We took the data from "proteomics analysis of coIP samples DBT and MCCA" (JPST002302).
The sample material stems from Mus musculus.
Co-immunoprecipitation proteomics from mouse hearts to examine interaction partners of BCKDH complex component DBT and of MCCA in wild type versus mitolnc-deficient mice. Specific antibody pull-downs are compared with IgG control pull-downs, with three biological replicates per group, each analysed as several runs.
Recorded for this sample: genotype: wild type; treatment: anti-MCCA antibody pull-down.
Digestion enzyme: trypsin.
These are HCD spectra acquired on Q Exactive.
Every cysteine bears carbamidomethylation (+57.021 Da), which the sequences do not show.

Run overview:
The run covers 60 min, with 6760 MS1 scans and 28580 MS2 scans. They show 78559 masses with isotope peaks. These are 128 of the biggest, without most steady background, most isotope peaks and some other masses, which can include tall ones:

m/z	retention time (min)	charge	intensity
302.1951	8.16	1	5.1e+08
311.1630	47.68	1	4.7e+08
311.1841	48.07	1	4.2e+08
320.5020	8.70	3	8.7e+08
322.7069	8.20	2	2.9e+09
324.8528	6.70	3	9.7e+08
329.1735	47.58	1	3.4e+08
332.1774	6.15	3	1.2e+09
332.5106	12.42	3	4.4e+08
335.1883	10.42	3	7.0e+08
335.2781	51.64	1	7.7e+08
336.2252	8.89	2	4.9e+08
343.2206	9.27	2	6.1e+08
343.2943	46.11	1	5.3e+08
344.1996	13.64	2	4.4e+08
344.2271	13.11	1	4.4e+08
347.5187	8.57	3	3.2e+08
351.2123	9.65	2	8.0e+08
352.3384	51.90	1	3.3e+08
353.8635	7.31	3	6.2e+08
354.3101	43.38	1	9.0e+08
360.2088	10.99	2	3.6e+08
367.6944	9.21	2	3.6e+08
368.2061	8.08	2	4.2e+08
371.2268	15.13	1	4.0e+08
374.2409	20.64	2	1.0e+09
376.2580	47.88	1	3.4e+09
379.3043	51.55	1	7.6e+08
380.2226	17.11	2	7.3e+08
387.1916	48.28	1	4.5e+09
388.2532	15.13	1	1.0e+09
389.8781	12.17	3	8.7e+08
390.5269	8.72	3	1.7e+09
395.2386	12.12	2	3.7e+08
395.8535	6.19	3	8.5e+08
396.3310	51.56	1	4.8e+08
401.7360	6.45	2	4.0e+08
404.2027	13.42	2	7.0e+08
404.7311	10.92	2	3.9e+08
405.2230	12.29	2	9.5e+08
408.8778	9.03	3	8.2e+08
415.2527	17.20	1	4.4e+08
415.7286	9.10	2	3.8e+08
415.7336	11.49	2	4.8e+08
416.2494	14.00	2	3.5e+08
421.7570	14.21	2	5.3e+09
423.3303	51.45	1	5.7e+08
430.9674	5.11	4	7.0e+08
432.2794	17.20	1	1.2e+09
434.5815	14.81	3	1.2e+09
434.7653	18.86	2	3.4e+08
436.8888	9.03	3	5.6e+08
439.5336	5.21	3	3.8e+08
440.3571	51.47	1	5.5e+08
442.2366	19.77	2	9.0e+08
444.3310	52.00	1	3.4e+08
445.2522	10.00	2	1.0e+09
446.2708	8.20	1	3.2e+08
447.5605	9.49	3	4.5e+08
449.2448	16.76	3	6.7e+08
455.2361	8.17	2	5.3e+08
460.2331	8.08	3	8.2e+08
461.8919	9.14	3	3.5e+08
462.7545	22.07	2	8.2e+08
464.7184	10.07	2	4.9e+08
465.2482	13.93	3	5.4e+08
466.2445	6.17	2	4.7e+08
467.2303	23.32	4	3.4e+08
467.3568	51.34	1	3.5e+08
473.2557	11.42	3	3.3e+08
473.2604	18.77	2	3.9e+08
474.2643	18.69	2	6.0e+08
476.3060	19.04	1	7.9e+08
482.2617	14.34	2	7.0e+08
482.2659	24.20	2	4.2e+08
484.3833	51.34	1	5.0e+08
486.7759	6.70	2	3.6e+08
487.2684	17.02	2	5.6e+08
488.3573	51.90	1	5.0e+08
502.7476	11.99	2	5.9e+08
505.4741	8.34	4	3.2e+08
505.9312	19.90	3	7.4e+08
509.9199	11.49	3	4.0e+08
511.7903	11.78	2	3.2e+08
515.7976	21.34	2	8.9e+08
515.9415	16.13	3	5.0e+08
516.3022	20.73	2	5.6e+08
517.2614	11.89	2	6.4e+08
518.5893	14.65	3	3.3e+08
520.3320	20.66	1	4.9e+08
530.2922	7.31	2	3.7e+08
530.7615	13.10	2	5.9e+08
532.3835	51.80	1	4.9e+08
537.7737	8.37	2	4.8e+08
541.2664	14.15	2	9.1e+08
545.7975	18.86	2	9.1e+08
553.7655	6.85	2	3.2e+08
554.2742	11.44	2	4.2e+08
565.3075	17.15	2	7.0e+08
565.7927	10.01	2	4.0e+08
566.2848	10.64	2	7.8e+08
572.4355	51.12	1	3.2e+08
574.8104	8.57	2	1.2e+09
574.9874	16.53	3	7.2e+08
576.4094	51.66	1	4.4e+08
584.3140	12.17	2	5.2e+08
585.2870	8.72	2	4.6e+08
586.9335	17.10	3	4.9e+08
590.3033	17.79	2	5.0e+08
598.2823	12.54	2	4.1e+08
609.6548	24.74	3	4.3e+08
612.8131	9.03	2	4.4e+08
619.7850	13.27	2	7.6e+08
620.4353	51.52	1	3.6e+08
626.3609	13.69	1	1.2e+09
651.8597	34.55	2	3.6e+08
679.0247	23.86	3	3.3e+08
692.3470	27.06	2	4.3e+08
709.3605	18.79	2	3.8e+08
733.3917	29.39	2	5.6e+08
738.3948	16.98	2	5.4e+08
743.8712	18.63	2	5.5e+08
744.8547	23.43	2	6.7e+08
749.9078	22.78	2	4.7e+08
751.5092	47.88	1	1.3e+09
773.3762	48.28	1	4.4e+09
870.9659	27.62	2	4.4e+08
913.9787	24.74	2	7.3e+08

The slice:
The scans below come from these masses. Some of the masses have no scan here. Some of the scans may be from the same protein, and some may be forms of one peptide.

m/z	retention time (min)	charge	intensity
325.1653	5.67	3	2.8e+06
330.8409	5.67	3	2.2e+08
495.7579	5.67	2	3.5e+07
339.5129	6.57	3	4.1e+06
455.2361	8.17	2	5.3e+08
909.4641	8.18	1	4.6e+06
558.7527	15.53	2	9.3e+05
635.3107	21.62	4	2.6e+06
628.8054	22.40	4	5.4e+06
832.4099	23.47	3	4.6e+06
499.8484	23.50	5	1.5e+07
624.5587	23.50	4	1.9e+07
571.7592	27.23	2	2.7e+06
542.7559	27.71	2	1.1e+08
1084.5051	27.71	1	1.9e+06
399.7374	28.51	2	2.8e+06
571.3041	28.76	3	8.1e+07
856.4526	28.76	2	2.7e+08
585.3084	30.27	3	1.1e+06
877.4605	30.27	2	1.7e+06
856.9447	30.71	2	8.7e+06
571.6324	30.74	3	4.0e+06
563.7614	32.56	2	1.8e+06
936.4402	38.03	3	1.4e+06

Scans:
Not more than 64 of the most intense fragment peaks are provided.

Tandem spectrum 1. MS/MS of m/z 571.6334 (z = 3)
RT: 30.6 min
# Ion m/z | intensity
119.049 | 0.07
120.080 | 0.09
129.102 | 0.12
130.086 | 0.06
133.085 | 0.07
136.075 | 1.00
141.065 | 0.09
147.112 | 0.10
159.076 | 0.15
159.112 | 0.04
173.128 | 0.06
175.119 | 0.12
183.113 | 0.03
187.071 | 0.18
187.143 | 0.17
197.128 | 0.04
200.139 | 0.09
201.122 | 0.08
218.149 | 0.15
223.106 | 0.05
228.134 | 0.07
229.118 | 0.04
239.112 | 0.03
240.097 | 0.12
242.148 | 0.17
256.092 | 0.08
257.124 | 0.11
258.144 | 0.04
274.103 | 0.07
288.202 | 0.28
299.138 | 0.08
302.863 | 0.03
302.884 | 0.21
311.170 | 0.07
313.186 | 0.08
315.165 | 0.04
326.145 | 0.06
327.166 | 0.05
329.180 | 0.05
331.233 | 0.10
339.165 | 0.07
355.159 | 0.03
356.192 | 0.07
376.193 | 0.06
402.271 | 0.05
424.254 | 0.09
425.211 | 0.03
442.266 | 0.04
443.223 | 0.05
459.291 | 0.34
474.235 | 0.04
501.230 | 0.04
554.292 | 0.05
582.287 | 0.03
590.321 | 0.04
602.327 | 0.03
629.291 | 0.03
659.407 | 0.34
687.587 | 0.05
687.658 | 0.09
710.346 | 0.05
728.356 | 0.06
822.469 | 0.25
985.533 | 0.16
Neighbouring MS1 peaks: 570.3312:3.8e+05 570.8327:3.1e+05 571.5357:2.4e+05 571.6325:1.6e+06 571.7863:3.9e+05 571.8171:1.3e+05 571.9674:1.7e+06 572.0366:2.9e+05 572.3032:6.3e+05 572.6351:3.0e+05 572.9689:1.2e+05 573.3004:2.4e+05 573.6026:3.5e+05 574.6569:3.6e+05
Proposed peptide: GQ(deam)SVQQVYYSIGALAK
Estimated confidence: high
From: Myosin-6 (Myh6, Q02566)
Ions assigned: imm Y at 136.075, y7 at 659.407, y5 at 459.291, y8 at 822.469, b2 at 187.071, int IGA at 242.148, y9 at 985.533, a2 at 159.076, y2 at 218.149, y1-H2O at 129.102, int QQ at 257.124, y1 at 147.112, y3 at 331.233, y2-H2O at 200.139, y2-NH3 at 201.122, b3-H2O at 256.092, int GALA at 313.186, b3 at 274.103, int VQ at 228.134, int VQQ at 356.192, y1-NH3 at 130.086, b7 at 728.356, b7-H2O at 710.346, y4 at 402.271, int SVQQ at 443.223, int SIGA at 329.180, b5 at 501.230, int SIG at 258.144, y5-NH3 at 442.266, int SVQ at 315.165, b6 at 629.291, b4-H2O at 355.159

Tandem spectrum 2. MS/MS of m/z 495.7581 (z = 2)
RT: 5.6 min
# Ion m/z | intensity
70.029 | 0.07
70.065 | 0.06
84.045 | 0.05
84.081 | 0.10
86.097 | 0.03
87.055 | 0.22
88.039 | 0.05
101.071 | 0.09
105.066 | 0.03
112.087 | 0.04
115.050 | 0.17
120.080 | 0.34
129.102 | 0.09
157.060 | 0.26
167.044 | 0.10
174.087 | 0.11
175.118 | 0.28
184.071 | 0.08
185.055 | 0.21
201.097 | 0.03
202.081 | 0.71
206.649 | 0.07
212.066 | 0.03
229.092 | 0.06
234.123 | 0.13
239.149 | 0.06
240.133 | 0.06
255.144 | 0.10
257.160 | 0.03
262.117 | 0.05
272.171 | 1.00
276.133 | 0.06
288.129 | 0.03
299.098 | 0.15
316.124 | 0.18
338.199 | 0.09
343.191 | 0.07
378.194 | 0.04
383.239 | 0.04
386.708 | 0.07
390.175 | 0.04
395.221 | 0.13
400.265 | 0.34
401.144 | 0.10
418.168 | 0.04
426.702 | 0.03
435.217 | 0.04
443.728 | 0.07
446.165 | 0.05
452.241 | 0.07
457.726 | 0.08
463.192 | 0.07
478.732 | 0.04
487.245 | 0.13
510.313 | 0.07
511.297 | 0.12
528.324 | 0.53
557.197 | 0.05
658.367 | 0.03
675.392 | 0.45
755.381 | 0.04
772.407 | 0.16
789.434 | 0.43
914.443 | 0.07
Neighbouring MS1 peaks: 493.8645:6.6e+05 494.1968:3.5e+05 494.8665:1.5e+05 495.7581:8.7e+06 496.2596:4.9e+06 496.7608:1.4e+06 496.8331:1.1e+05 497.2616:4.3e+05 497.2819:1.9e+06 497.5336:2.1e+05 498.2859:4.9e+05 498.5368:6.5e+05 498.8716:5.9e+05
Proposed peptide: SNNFQKPR
Estimated confidence: high
From: Myosin-6 (Myh6, Q02566) (or a close relative)
Ions assigned: y2 at 272.171, b2 at 202.081, y4 at 528.324, y5 at 675.392, y6 at 789.434, imm F at 120.080, y3 at 400.265, y1 at 175.118, imm N at 87.055, b2-NH3 at 185.055, b3 at 316.124, y6-NH3 at 772.407, b3-NH3 at 299.098, int NF-CO at 234.123, prec-NH3(2+) at 487.245, y6(2+) at 395.221, y4-NH3 at 511.297, a2 at 174.087, imm K-NH3 at 84.081, y2-NH3 at 255.144, imm Q at 101.071, y5(2+) at 338.199, b2-H2O at 184.071, y6-NH3(2+) at 386.708, y7(2+) at 452.241, b4 at 463.192, y7-NH3(2+) at 443.728, y4-H2O at 510.313, imm P at 70.065, int NN at 229.092, int FQ at 276.133, imm Q-NH3 at 84.045, b4-NH3 at 446.165, int NF at 262.117, imm R-NH3 at 112.087, y3-NH3 at 383.239, int NFQ at 390.175, int QK at 257.160, y5-NH3 at 658.367, int NN-CO at 201.097, a3 at 288.129

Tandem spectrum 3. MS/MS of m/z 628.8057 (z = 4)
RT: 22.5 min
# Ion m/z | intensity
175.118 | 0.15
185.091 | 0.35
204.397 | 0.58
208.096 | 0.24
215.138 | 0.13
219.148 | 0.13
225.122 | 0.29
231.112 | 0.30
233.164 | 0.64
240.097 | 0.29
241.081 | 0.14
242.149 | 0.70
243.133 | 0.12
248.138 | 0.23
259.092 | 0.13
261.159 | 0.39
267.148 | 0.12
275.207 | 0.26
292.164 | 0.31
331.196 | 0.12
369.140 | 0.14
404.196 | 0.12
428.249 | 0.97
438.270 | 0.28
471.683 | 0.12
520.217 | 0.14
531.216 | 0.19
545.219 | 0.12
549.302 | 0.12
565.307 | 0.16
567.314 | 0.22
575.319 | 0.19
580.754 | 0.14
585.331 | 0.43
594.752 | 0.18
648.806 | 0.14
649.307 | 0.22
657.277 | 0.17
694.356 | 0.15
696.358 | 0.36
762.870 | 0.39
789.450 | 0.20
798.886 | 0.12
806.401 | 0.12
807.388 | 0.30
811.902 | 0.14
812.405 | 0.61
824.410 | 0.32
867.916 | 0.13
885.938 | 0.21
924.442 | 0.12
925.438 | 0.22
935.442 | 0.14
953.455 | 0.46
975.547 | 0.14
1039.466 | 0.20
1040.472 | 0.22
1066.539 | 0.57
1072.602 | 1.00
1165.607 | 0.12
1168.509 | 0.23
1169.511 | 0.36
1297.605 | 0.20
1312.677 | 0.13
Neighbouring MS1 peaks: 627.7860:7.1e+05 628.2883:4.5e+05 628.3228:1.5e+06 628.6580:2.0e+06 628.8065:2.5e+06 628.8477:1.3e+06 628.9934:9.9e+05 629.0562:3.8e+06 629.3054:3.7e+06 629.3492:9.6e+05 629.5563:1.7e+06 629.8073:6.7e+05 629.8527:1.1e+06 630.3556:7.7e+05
Proposed peptide: LQQFFNHHM(ox)FVLEQEEYKK as its M+1 isotope
Estimated confidence: low
Also possible: LQQ(deam)FFNHHM(ox)FVLEQEEYKK, very low; LQQFFN(deam)HHM(ox)FVLEQEEYKK, very low
From: Myosin-6 (Myh6, Q02566) (or a close relative)
Ions assigned, taking the likeliest candidate: b2 at 242.149, y8 at 1066.539, y7 at 953.455, y5 at 696.358, y6 at 824.410, y6-NH3 at 807.388, b2-NH3 at 225.122, y3 at 438.270, y2 at 275.207, y4 at 567.314, y7-H2O at 935.442, y10 at 1312.677, y12(2+) at 798.886, y9 at 1165.607, y14(2+) at 924.442, y6-NH3(2+) at 404.196, y6-H2O at 806.401, y4-H2O at 549.302

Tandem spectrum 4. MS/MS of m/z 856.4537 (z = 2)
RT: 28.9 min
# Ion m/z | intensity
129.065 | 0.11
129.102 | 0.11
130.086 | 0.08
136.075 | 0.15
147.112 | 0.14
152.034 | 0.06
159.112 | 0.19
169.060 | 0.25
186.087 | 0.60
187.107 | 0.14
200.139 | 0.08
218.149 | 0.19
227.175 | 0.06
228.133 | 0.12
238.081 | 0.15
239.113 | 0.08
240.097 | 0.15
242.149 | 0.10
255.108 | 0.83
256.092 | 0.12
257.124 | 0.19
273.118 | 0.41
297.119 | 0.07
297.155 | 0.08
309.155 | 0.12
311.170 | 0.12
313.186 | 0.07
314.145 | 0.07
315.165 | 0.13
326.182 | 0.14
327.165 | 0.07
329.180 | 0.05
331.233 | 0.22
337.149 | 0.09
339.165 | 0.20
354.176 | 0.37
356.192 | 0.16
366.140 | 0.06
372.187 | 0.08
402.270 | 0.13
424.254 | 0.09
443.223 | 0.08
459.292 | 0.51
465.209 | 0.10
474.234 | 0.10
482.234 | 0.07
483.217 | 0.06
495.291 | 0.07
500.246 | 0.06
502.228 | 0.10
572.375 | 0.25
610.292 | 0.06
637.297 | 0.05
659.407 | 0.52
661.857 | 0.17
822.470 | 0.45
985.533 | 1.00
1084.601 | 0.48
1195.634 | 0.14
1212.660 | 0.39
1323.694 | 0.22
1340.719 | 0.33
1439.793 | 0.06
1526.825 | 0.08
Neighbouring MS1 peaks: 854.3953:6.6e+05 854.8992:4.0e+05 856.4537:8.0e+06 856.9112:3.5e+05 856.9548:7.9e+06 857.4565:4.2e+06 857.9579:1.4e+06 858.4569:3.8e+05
Relative to scan 1, this peptide measures about 0.99 Da lighter. Shared peaks include that scan's y1, y2, y3, y4, y5, y7, y8 and y9. Moved by the same mass: that scan's b2 to 186.087, b3 to 273.118, b5 to 500.246.
Proposed peptide: GQSVQQVYYSIGALAK
Estimated confidence: high
From: Myosin-6 (Myh6, Q02566)
Ions assigned: y9 at 985.533, b3-H2O at 255.108, b2 at 186.087, y7 at 659.407, y5 at 459.292, y10 at 1084.601, y8 at 822.470, b3 at 273.118, y11 at 1212.660, b4-H2O at 354.176, y12 at 1340.719, y6 at 572.375, b2-NH3 at 169.060, y12-NH3 at 1323.694, y3 at 331.233, y2 at 218.149, int SV-CO at 159.112, int QQ at 257.124, y12-H2O(2+) at 661.857, int VQQ at 356.192, imm Y at 136.075, int SV at 187.107, y11-NH3 at 1195.634, y1 at 147.112, y4 at 402.270, int QSV at 315.165, int VQ at 228.133, b3-NH3 at 256.092, int GA at 129.065, y1-H2O at 129.102, int IGA at 242.149, int QSV-H2O at 297.155, y2-H2O at 200.139, b4 at 372.187, y1-NH3 at 130.086, int QSVQ at 443.223, y14 at 1526.825, b5-H2O at 482.234, int GALA at 313.186, y13 at 1439.793, b5-NH3 at 483.217, b5 at 500.246, b6-H2O at 610.292, int SIGA at 329.180

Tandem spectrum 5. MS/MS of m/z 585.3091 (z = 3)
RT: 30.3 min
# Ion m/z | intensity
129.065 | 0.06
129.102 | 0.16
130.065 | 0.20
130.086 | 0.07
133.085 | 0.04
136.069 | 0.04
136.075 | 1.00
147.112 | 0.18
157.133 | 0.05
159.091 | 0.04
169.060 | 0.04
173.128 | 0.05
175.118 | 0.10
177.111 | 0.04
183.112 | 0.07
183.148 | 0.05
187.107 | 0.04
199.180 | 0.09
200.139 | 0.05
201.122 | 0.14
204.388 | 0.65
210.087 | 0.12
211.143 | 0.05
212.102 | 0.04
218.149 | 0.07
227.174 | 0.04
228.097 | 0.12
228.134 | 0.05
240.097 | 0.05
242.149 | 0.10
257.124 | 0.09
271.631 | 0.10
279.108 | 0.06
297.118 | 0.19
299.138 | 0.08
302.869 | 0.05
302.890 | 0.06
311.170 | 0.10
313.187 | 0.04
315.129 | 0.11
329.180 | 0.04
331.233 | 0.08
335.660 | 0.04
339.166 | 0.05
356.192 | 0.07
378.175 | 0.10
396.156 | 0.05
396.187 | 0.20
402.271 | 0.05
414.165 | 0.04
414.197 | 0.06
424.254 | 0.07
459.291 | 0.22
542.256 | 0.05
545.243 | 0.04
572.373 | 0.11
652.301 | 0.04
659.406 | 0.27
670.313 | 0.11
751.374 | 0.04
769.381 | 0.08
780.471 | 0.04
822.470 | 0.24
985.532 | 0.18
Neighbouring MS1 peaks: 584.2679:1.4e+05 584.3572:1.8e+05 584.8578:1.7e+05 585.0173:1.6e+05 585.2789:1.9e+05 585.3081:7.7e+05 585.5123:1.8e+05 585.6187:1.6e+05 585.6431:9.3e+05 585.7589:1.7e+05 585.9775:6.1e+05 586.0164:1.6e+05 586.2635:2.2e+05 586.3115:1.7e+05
Compared with scan 4, the neutral mass is about 42.01 Da heavier. Recurring here: scan 4's y2, y3, y4, y5, y6, y7, y8 and y9. Moved by the same mass: that scan's b2 to 228.097, b3 to 315.129, b4 to 414.197, b5 to 542.256.
Proposed peptide: (ac)-GQSVQQVYYSIGALAK
Estimated confidence: fairly high
From: Myosin-6 (Myh6, Q02566)
Ions assigned: imm Y at 136.075, y7 at 659.406, y8 at 822.470, y5 at 459.291, b4-H2O at 396.187, b3-H2O at 297.118, y9 at 985.532, y1 at 147.112, y1-H2O at 129.102, y2-NH3 at 201.122, b2 at 228.097, b2-H2O at 210.087, b6 at 670.313, b3 at 315.129, y6 at 572.373, int IGA at 242.149, int QQ at 257.124, y3 at 331.233, b7 at 769.381, y2 at 218.149, y1-NH3 at 130.086, int VQQ at 356.192, int GA at 129.065, b4 at 414.197, b5 at 542.256, y2-H2O at 200.139, int VQ at 228.134, int YYS-H2O at 396.156, y4 at 402.271, int SIGA at 329.180, int YYS at 414.165, int SV at 187.107, int GALA at 313.187, b7-H2O at 751.374, b6-H2O at 652.301

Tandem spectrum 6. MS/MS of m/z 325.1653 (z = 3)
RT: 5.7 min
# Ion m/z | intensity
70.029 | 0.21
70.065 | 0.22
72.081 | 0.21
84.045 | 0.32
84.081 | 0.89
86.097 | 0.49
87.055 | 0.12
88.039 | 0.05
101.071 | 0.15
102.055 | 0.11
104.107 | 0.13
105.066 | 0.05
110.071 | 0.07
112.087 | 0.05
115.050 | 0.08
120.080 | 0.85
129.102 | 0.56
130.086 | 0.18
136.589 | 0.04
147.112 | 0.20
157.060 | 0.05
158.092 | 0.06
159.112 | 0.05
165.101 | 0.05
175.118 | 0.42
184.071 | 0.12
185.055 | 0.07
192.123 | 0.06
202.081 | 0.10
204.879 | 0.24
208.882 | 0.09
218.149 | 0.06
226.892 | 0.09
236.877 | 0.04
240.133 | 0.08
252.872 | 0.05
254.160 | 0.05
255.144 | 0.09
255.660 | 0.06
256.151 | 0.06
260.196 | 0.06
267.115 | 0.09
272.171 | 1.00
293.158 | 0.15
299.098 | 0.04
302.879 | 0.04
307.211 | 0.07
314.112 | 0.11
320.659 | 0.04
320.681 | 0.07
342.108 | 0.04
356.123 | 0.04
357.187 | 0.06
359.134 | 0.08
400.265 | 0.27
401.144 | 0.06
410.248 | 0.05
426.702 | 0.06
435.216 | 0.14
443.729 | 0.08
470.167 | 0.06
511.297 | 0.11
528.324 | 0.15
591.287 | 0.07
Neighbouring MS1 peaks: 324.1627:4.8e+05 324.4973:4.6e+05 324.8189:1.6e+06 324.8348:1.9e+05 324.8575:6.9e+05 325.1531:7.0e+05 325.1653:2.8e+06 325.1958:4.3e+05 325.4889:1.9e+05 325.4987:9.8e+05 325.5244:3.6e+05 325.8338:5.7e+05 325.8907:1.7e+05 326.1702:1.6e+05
Compared with scan 2, the neutral mass is about 17.03 Da lighter. Shared peaks include scan 2's b2, y1, y2, y3 and y4. Shifted by that mass, divided by the ion's charge: scan 2's b3 to 299.098, y7(2+) to 443.729.
Proposed peptide: SNN(-nh3)FQKPR
Estimated confidence: medium
Also possible: SN(-nh3)NFQKPR, very low
The peaks do not settle the modification site.
From: Myosin-6 (Myh6, Q02566) (or a close relative), if the peptide is right
Ions assigned, taking the likeliest candidate: y2 at 272.171, imm K-NH3 at 84.081, imm F at 120.080, y1 at 175.118, imm Q-NH3 at 84.045, y3 at 400.265, imm P at 70.065, y4 at 528.324, imm Q at 101.071, y7-NH3(2+) at 435.216, b2-H2O at 184.071, imm N at 87.055, y4-NH3 at 511.297, b2 at 202.081, y2-NH3 at 255.144, int NN(-nh3)F at 359.134, y7(2+) at 443.729, b2-NH3 at 185.055, y4-NH3(2+) at 256.151, y3-NH3(2+) at 192.123, y1-NH3 at 158.092, imm R-NH3 at 112.087, y2-H2O at 254.160, b3 at 299.098, y2(2+) at 136.589

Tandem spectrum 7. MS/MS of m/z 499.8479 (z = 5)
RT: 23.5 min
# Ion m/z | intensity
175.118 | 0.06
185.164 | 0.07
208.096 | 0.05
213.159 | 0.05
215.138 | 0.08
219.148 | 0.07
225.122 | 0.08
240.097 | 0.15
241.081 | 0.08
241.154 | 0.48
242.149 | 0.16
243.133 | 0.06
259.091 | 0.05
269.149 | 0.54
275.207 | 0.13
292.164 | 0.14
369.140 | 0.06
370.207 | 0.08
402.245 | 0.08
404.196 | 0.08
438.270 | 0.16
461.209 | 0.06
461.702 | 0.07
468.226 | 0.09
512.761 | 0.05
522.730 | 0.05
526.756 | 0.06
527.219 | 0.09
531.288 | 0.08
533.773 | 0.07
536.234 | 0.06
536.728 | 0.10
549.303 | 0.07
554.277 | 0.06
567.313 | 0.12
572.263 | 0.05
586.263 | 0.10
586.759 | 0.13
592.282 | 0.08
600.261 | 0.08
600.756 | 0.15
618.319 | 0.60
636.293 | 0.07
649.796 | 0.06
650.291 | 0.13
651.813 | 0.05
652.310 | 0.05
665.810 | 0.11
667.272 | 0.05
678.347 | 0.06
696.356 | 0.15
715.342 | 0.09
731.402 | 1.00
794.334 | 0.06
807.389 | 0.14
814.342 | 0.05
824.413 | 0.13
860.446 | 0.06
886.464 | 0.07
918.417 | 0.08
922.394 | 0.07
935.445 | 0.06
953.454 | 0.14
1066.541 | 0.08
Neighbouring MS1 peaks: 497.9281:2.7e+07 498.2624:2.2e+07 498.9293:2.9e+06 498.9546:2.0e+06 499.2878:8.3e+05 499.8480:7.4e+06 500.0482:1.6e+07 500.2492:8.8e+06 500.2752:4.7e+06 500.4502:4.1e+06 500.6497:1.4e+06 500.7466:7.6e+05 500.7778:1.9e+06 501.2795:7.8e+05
Proposed peptide: LQQFFNHHMFVLEQEEYKK
Estimated confidence: high
From: Myosin-6 (Myh6, Q02566) (or a close relative)
Ions assigned: y3 at 438.270, b2 at 242.149, y5 at 696.356, y6-NH3 at 807.389, y7 at 953.454, y2 at 275.207, y6 at 824.413, y4 at 567.313, b10(2+) at 665.810, b11(2+) at 715.342, y7-H2O(2+) at 468.226, y8 at 1066.541, y6-NH3(2+) at 404.196, b3 at 370.207, b2-NH3 at 225.122, y8(2+) at 533.773, y4-H2O at 549.303, int FNHH at 536.234, y5-H2O at 678.347, y7-H2O at 935.445, b8(2+) at 526.756

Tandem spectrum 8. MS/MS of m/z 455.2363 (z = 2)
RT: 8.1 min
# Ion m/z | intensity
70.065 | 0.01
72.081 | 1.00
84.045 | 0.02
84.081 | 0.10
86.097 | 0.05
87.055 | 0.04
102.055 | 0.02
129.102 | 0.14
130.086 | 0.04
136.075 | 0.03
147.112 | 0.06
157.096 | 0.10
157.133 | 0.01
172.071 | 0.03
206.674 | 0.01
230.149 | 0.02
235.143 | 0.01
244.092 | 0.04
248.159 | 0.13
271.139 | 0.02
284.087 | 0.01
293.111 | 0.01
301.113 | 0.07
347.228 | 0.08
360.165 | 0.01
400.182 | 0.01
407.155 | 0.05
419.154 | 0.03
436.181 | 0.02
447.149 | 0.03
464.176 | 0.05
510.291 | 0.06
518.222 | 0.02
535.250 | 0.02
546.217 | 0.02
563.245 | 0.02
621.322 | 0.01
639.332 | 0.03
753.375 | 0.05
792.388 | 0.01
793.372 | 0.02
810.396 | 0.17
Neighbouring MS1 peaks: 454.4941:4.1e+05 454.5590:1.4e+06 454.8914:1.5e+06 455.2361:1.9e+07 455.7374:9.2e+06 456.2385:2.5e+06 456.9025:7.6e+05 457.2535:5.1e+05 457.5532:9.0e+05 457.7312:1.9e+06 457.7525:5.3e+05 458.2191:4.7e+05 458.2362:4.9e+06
Proposed peptide: VGNEYVTK
Estimated confidence: high
From: Myosin-6 (Myh6, Q02566) (or a close relative)
Ions assigned: imm V at 72.081, y7 at 810.396, a2 at 129.102, y2 at 248.159, b2 at 157.096, imm K-NH3 at 84.081, y3 at 347.228, int GNE at 301.113, y1 at 147.112, y4 at 510.291, int NEY at 407.155, y6 at 753.375, int GNEY at 464.176, imm N at 87.055, int NE at 244.092, y1-NH3 at 130.086, imm Y at 136.075, int GN at 172.071, y5 at 639.332, y2-H2O at 230.149, y7-NH3 at 793.372, b5 at 563.245, b3 at 271.139, b5-NH3 at 546.217, imm E at 102.055, imm E-H2O at 84.045, a5 at 535.250, int EY at 293.111, b4 at 400.182, y7-H2O at 792.388, y5-H2O at 621.322

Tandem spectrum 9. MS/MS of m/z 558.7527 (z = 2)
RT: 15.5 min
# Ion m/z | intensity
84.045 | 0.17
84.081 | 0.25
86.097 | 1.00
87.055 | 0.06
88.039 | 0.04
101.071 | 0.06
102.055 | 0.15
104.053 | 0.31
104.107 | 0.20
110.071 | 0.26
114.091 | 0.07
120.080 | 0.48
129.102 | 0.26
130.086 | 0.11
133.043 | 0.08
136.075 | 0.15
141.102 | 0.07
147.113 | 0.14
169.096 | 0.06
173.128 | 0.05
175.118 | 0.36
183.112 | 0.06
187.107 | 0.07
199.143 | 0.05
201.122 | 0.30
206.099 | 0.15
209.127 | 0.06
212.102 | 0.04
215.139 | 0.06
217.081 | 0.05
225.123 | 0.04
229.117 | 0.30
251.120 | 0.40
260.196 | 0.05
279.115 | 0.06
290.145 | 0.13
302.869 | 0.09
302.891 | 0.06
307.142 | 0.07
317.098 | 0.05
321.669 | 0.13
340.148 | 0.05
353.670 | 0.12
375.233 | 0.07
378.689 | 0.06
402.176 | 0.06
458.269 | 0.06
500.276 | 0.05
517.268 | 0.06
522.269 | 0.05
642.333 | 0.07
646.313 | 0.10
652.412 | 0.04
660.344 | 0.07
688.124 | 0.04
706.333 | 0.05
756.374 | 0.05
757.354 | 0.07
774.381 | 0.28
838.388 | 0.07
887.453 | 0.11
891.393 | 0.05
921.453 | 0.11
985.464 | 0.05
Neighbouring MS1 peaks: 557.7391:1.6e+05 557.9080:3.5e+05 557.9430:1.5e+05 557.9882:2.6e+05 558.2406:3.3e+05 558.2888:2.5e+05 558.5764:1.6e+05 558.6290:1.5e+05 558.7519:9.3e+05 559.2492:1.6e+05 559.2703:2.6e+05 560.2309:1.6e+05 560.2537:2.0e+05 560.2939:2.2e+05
Proposed peptide: MFNW(ox)M(ox)VTR
Estimated confidence: medium
From: Myosin-6 (Myh6, Q02566) (or a close relative), if the peptide is right
Ions assigned: imm F at 120.080, a2 at 251.120, y1 at 175.118, imm M at 104.053, y6-CH4SO at 774.381, y5-H2O(2+) at 353.670, y7-CH4SO at 921.453, y6 at 838.388, y5-CH4SO at 660.344, y3 at 375.233, b2 at 279.115, imm N at 87.055, y4-CH4SO at 458.269, y5-H2O at 706.333, y4 at 522.269

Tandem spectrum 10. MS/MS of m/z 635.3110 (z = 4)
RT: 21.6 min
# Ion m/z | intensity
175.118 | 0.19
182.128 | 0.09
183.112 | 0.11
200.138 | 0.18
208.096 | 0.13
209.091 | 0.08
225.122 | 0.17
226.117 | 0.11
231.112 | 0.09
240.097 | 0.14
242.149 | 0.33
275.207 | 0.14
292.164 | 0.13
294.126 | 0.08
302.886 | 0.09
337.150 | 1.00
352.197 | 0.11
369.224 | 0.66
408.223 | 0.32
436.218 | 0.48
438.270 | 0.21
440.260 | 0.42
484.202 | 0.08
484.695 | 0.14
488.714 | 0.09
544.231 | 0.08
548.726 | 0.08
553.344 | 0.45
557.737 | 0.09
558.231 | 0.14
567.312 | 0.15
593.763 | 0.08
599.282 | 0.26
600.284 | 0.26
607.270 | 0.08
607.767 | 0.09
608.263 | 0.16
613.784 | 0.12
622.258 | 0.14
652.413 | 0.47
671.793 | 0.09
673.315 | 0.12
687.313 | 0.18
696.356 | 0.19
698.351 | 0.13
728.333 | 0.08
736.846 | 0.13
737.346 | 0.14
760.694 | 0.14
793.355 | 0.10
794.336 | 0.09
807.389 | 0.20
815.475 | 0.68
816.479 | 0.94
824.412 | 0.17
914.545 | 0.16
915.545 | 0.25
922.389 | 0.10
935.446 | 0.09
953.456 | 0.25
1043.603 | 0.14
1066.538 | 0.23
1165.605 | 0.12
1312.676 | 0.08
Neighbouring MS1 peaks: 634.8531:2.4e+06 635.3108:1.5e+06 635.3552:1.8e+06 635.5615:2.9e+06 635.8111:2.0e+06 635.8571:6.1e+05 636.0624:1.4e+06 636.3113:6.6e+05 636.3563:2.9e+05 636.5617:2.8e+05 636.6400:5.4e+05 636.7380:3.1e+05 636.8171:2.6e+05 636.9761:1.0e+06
Proposed peptide: none found

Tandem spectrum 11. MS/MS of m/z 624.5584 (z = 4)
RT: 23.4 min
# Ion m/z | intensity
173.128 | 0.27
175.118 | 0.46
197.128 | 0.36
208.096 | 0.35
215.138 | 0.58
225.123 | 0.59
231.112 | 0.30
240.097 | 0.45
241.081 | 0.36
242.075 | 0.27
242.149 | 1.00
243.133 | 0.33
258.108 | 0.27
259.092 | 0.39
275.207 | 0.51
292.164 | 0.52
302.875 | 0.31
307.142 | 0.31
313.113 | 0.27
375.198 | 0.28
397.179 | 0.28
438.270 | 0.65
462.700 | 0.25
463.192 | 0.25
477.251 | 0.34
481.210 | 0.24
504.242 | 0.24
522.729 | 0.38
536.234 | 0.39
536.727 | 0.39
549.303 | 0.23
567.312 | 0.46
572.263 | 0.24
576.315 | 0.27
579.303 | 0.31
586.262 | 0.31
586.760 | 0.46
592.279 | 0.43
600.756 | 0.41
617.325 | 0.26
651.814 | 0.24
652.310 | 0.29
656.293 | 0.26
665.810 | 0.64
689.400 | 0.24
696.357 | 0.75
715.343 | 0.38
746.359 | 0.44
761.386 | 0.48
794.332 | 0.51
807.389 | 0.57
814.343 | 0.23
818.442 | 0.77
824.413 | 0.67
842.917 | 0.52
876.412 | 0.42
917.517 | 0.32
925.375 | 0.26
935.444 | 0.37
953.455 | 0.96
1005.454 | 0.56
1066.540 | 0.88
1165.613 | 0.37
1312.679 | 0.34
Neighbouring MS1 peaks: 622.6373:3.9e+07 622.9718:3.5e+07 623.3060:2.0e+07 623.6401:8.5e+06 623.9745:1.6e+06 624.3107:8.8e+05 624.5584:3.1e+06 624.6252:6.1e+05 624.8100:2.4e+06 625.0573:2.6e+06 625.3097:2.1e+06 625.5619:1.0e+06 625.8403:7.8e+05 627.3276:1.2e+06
Same neutral mass as scan 7, in a different charge state and at about the same time. Shared peaks include that scan's b11(2+), y2, y3, y4, y5, y6, y7 and y8.
Proposed peptide: LQQFFNHHMFVLEQEEYKK
Estimated confidence: high
From: Myosin-6 (Myh6, Q02566) (or a close relative)
Ions assigned: b2 at 242.149, y7 at 953.455, y8 at 1066.540, y5 at 696.357, y6 at 824.413, y3 at 438.270, b10(2+) at 665.810, b2-NH3 at 225.123, y6-NH3 at 807.389, y2 at 275.207, y4 at 567.312, b9(2+) at 592.279, int FNHH at 536.234, b11(2+) at 715.343, y9 at 1165.613, y7-H2O at 935.444, y10 at 1312.679, y4-H2O at 549.303

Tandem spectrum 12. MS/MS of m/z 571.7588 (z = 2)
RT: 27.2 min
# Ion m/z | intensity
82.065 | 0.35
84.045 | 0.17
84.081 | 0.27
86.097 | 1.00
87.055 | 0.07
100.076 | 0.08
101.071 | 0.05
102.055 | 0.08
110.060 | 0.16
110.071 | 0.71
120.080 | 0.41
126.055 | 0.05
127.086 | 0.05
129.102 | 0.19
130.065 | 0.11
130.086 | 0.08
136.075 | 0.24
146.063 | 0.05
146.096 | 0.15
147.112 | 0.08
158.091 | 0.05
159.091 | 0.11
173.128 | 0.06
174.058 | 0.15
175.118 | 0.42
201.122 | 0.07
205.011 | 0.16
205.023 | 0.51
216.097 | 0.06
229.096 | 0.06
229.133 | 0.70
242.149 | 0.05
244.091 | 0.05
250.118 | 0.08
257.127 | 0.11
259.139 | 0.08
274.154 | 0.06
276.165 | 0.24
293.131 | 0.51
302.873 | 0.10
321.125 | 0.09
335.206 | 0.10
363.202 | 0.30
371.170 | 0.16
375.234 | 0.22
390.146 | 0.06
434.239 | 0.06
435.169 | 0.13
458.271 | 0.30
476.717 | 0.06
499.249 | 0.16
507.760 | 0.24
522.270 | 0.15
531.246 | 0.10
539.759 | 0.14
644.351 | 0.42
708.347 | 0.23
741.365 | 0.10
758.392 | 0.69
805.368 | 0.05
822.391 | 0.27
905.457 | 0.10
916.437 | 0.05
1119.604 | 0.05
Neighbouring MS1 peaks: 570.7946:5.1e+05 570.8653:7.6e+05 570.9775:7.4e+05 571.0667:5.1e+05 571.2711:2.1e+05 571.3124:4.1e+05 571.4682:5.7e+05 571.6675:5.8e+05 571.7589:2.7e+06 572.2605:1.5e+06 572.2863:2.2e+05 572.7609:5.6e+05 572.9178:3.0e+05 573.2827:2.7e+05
Proposed peptide: (ac)-MFNWM(ox)VTR
Estimated confidence: fairly high
From: Myosin-6 (Myh6, Q02566) (or a close relative)
Ions assigned: y6-CH4SO at 758.392, a2 at 293.131, y1 at 175.118, y5-CH4SO at 644.351, imm F at 120.080, y4-CH4SO at 458.271, y6 at 822.391, y2 at 276.165, y5 at 708.347, y3 at 375.234, b1 at 174.058, y4 at 522.270, prec-CH4SO(2+) at 539.759, b3 at 435.169, imm W at 159.091, y7-CH4SO at 905.457, b2 at 321.125, y2-NH3 at 259.139, imm N at 87.055, y7-NH3(2+) at 476.717, a1 at 146.063, y6-NH3 at 805.368, y1-NH3 at 158.091

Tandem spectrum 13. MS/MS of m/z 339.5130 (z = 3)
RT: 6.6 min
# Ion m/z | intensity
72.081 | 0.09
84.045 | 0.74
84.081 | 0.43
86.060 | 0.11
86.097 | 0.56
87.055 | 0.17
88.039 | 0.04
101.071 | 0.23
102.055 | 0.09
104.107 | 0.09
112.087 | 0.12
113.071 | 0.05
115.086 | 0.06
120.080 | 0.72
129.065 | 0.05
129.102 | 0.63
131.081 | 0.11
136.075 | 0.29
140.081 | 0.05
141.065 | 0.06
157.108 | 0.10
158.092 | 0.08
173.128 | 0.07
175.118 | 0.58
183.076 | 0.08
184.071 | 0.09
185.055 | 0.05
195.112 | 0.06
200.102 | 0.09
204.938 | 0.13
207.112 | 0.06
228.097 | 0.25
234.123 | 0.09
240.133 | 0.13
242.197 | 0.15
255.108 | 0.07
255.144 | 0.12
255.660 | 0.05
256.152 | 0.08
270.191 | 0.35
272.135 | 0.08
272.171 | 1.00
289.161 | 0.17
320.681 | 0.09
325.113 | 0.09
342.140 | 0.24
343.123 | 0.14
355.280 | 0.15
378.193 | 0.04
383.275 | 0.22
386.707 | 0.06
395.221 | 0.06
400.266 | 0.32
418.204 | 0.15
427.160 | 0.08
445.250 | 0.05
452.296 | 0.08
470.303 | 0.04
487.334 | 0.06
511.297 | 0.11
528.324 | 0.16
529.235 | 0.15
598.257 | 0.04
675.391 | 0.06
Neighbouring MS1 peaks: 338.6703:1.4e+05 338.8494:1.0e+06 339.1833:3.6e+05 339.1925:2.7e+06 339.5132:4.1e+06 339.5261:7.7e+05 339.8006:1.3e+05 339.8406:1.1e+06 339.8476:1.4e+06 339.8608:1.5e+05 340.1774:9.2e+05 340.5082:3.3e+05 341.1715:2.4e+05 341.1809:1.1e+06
Against scan 2, the neutral mass is about 26.02 Da heavier. Recurring here: that scan's y1, y2, y3, y4, y5 and y6(2+). Shifted by that mass: that scan's b2 to 228.097, b3 to 342.140.
Proposed peptide: (+26)-SNNFQKPR
Estimated confidence: medium
From: Myosin-6 (Myh6, Q02566) (or a close relative), if the peptide is right
Ions assigned: y2 at 272.171, imm Q-NH3 at 84.045, imm F at 120.080, y1 at 175.118, imm K-NH3 at 84.081, y3 at 400.266, b2 at 228.097, b3 at 342.140, imm Q at 101.071, imm N at 87.055, y4 at 528.324, imm R-NH3 at 112.087, y2-NH3 at 255.144, y4-NH3 at 511.297, a1 at 86.060, y1-H2O at 157.108, b3-NH3 at 325.113, a2 at 200.102, y1-NH3 at 158.092, y4-NH3(2+) at 256.152, y6(2+) at 395.221, y5 at 675.391, y6-NH3(2+) at 386.707

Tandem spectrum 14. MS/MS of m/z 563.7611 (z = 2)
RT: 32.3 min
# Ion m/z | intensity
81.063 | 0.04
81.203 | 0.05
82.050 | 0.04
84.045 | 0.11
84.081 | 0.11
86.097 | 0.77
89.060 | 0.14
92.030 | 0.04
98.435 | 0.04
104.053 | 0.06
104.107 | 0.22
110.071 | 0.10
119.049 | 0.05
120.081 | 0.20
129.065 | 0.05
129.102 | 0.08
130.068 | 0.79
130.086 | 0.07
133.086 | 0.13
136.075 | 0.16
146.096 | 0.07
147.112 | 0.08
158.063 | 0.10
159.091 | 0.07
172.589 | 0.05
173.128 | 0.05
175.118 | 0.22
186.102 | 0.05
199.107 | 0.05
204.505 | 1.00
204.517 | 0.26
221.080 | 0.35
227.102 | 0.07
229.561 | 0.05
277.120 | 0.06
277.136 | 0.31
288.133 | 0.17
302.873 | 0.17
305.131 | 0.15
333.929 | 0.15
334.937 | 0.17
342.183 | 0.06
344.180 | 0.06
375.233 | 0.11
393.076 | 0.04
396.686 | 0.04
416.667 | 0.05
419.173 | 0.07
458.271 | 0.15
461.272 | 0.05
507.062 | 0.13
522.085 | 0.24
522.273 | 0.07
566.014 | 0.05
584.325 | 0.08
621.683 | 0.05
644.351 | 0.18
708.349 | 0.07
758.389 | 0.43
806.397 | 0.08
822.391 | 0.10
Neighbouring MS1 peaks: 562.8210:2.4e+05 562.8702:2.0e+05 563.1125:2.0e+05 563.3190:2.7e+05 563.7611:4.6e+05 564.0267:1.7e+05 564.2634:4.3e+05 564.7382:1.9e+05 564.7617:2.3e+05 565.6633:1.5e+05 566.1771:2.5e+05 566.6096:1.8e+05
Relative to scan 12, this peptide measures about 16.00 Da lighter. Recurring here: scan 12's y1, y3, y4, y5 and y6. Moved by the same mass: scan 12's b1 to 158.063, b2 to 305.131, b3 to 419.173.
Proposed peptide: (+26)-MFNWM(ox)VTR
Estimated confidence: medium
From: Myosin-6 (Myh6, Q02566) (or a close relative), if the peptide is right
Ions assigned: a1 at 130.068, y6-CH4SO at 758.389, a2 at 277.136, y1 at 175.118, imm F at 120.081, y5-CH4SO at 644.351, b2 at 305.131, y4-CH4SO at 458.271, y3 at 375.233, y6 at 822.391, b1 at 158.063, y5 at 708.349, b3 at 419.173, imm W at 159.091, y4 at 522.273, imm M at 104.053

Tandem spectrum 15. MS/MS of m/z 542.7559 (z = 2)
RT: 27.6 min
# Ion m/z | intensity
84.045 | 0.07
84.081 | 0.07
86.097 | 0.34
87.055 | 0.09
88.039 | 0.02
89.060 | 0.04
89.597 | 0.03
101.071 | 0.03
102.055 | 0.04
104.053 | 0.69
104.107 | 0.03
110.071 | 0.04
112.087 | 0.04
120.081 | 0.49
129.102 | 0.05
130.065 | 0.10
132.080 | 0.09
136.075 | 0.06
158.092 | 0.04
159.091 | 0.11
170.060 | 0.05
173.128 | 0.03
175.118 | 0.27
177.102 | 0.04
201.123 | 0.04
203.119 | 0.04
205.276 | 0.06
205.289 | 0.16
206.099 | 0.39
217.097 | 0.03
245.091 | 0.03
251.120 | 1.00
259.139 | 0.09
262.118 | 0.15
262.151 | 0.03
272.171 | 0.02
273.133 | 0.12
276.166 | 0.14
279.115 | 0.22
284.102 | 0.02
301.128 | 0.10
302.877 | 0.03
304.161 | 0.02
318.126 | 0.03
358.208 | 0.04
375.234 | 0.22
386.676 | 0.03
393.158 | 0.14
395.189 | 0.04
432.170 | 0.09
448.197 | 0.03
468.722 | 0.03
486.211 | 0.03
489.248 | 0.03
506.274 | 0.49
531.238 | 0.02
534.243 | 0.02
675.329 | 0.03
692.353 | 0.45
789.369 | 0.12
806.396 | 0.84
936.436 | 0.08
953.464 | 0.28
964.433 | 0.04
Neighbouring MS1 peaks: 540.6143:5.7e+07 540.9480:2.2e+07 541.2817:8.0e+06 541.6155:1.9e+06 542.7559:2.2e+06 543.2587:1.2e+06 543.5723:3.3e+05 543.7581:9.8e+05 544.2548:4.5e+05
Compared with scan 12, this peptide measures about 58.01 Da lighter. Recurring here: scan 12's y1, y2 and y3.
Proposed peptide: MFNWMVTR
Estimated confidence: high
From: Myosin-6 (Myh6, Q02566) (or a close relative)
Ions assigned: a2 at 251.120, y6 at 806.396, imm M at 104.053, y4 at 506.274, imm F at 120.081, y5 at 692.353, y7 at 953.464, y1 at 175.118, y3 at 375.234, b2 at 279.115, int FN at 262.118, b3 at 393.158, y2 at 276.166, int NW-CO at 273.133, y6-NH3 at 789.369, imm W at 159.091, int NW at 301.128, int NWM at 432.170, y2-NH3 at 259.139, imm N at 87.055, y7-NH3 at 936.436, imm R-NH3 at 112.087, y1-NH3 at 158.092, y6-NH3(2+) at 395.189, y3-NH3 at 358.208, int VT at 201.123, y7-NH3(2+) at 468.722, int WM at 318.126, int VT-CO at 173.128, y4-NH3 at 489.248, int FNW at 448.197, y5-NH3 at 675.329, prec-NH3(2+) at 534.243, int NWMV at 531.238

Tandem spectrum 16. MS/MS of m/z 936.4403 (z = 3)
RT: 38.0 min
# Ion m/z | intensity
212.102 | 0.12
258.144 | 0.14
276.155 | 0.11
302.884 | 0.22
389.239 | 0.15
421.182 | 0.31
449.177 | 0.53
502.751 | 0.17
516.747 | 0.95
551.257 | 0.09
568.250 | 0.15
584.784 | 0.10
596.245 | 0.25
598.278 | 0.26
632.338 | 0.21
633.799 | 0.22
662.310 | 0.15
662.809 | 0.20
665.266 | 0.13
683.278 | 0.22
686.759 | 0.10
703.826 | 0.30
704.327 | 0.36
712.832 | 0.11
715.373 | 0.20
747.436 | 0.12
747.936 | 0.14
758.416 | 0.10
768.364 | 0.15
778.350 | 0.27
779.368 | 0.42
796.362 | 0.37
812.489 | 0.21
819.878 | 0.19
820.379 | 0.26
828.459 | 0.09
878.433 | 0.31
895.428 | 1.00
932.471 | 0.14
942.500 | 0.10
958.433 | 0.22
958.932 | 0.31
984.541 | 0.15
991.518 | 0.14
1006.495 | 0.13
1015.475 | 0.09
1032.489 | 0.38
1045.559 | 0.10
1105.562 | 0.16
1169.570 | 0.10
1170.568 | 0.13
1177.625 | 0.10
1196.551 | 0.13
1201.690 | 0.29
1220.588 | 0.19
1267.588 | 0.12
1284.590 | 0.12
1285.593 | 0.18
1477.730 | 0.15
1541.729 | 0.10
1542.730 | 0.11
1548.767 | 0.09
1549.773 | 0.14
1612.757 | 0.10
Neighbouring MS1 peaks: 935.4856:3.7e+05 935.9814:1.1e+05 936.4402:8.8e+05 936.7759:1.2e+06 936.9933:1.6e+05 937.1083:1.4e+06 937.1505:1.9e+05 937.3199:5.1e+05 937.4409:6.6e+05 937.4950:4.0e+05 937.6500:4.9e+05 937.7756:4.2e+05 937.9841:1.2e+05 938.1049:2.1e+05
Proposed peptide: (pyro)-QEAHFSLVHYAGTVDYNIM(ox)GWLEK
Estimated confidence: high
From: Myosin-6 (Myh6, Q02566)
Ions assigned: b8 at 895.428, b9(2+) at 516.747, b4 at 449.177, y6 at 779.368, b9 at 1032.489, b7 at 796.362, b13-H2O(2+) iso1 at 704.327, a4 at 421.182, b17(2+) iso1 at 958.932, b13-H2O(2+) at 703.826, b7-H2O at 778.350, b10(2+) at 598.278, b15(2+) iso1 at 820.379, b5 at 596.245, b11(2+) at 633.799, b6 at 683.278, b17(2+) at 958.433, y5 at 632.338, b12(2+) iso1 at 662.809, y6-CH4SO at 715.373, b15(2+) at 819.878, y10-CH4SO at 1220.588, y10 iso1 at 1285.593, y9-CH4SO at 1105.562, a7 at 768.364, b12(2+) at 662.310, y13-CH4SO at 1477.730, y3 at 389.239, a5 at 568.250, y14-CH4SO iso1 at 1549.773, y2-H2O at 258.144, b6-H2O at 665.266, y8 at 1006.495, y9 iso1 at 1170.568, y10 at 1284.590, b13(2+) at 712.832, y13 iso1 at 1542.730, y2 at 276.155, y14 at 1612.757, y13 at 1541.729, y9 at 1169.570, y8-CH4SO at 942.500, y14-CH4SO at 1548.767, y7-CH4SO at 828.459

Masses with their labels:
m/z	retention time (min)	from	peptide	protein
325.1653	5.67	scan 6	SNN(-nh3)FQKPR (uncertain)	Myh6 (or a close relative), if the peptide is right
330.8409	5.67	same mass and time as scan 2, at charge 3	SNNFQKPR	Myh6 (or a close relative)
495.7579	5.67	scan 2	SNNFQKPR	Myh6 (or a close relative)
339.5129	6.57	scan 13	(+26)-SNNFQKPR (uncertain)	Myh6 (or a close relative), if the peptide is right
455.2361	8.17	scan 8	VGNEYVTK	Myh6 (or a close relative)
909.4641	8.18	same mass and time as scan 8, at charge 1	VGNEYVTK	Myh6 (or a close relative)
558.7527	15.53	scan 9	MFNW(ox)M(ox)VTR (uncertain)	Myh6 (or a close relative), if the peptide is right
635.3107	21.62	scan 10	unknown	-
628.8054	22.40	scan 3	LQQFFNHHM(ox)FVLEQEEYKK as its M+1 isotope (modification uncertain)	Myh6 (or a close relative)
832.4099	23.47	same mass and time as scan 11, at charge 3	LQQFFNHHMFVLEQEEYKK	Myh6 (or a close relative)
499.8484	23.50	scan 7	LQQFFNHHMFVLEQEEYKK	Myh6 (or a close relative)
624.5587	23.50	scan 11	LQQFFNHHMFVLEQEEYKK	Myh6 (or a close relative)
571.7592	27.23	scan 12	(ac)-MFNWM(ox)VTR	Myh6 (or a close relative)
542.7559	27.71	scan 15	MFNWMVTR	Myh6 (or a close relative)
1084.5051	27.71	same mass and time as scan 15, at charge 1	MFNWMVTR	Myh6 (or a close relative)
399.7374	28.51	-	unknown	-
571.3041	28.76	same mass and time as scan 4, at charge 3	GQSVQQVYYSIGALAK	Myh6
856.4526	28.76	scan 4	GQSVQQVYYSIGALAK	Myh6
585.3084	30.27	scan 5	(ac)-GQSVQQVYYSIGALAK	Myh6
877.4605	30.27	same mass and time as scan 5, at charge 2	(ac)-GQSVQQVYYSIGALAK	Myh6
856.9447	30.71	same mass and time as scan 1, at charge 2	GQ(deam)SVQQVYYSIGALAK	Myh6
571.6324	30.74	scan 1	GQ(deam)SVQQVYYSIGALAK	Myh6
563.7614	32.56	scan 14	(+26)-MFNWM(ox)VTR (uncertain)	Myh6 (or a close relative), if the peptide is right
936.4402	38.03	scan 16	(pyro)-QEAHFSLVHYAGTVDYNIM(ox)GWLEK	Myh6

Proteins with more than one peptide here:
- Scans 1, 2, 3, 4, 5, 7, 8, 11, 12, 15 and 16: 6 peptides of Myosin-6 (Myh6, Q02566). These scans cover residues 407-430, 436-443, 486-504, 561-568 and 574-597 of its 1938 residues. 4 of the peptides could also come from a close relative. Scans 6, 9, 13 and 14 may belong here too.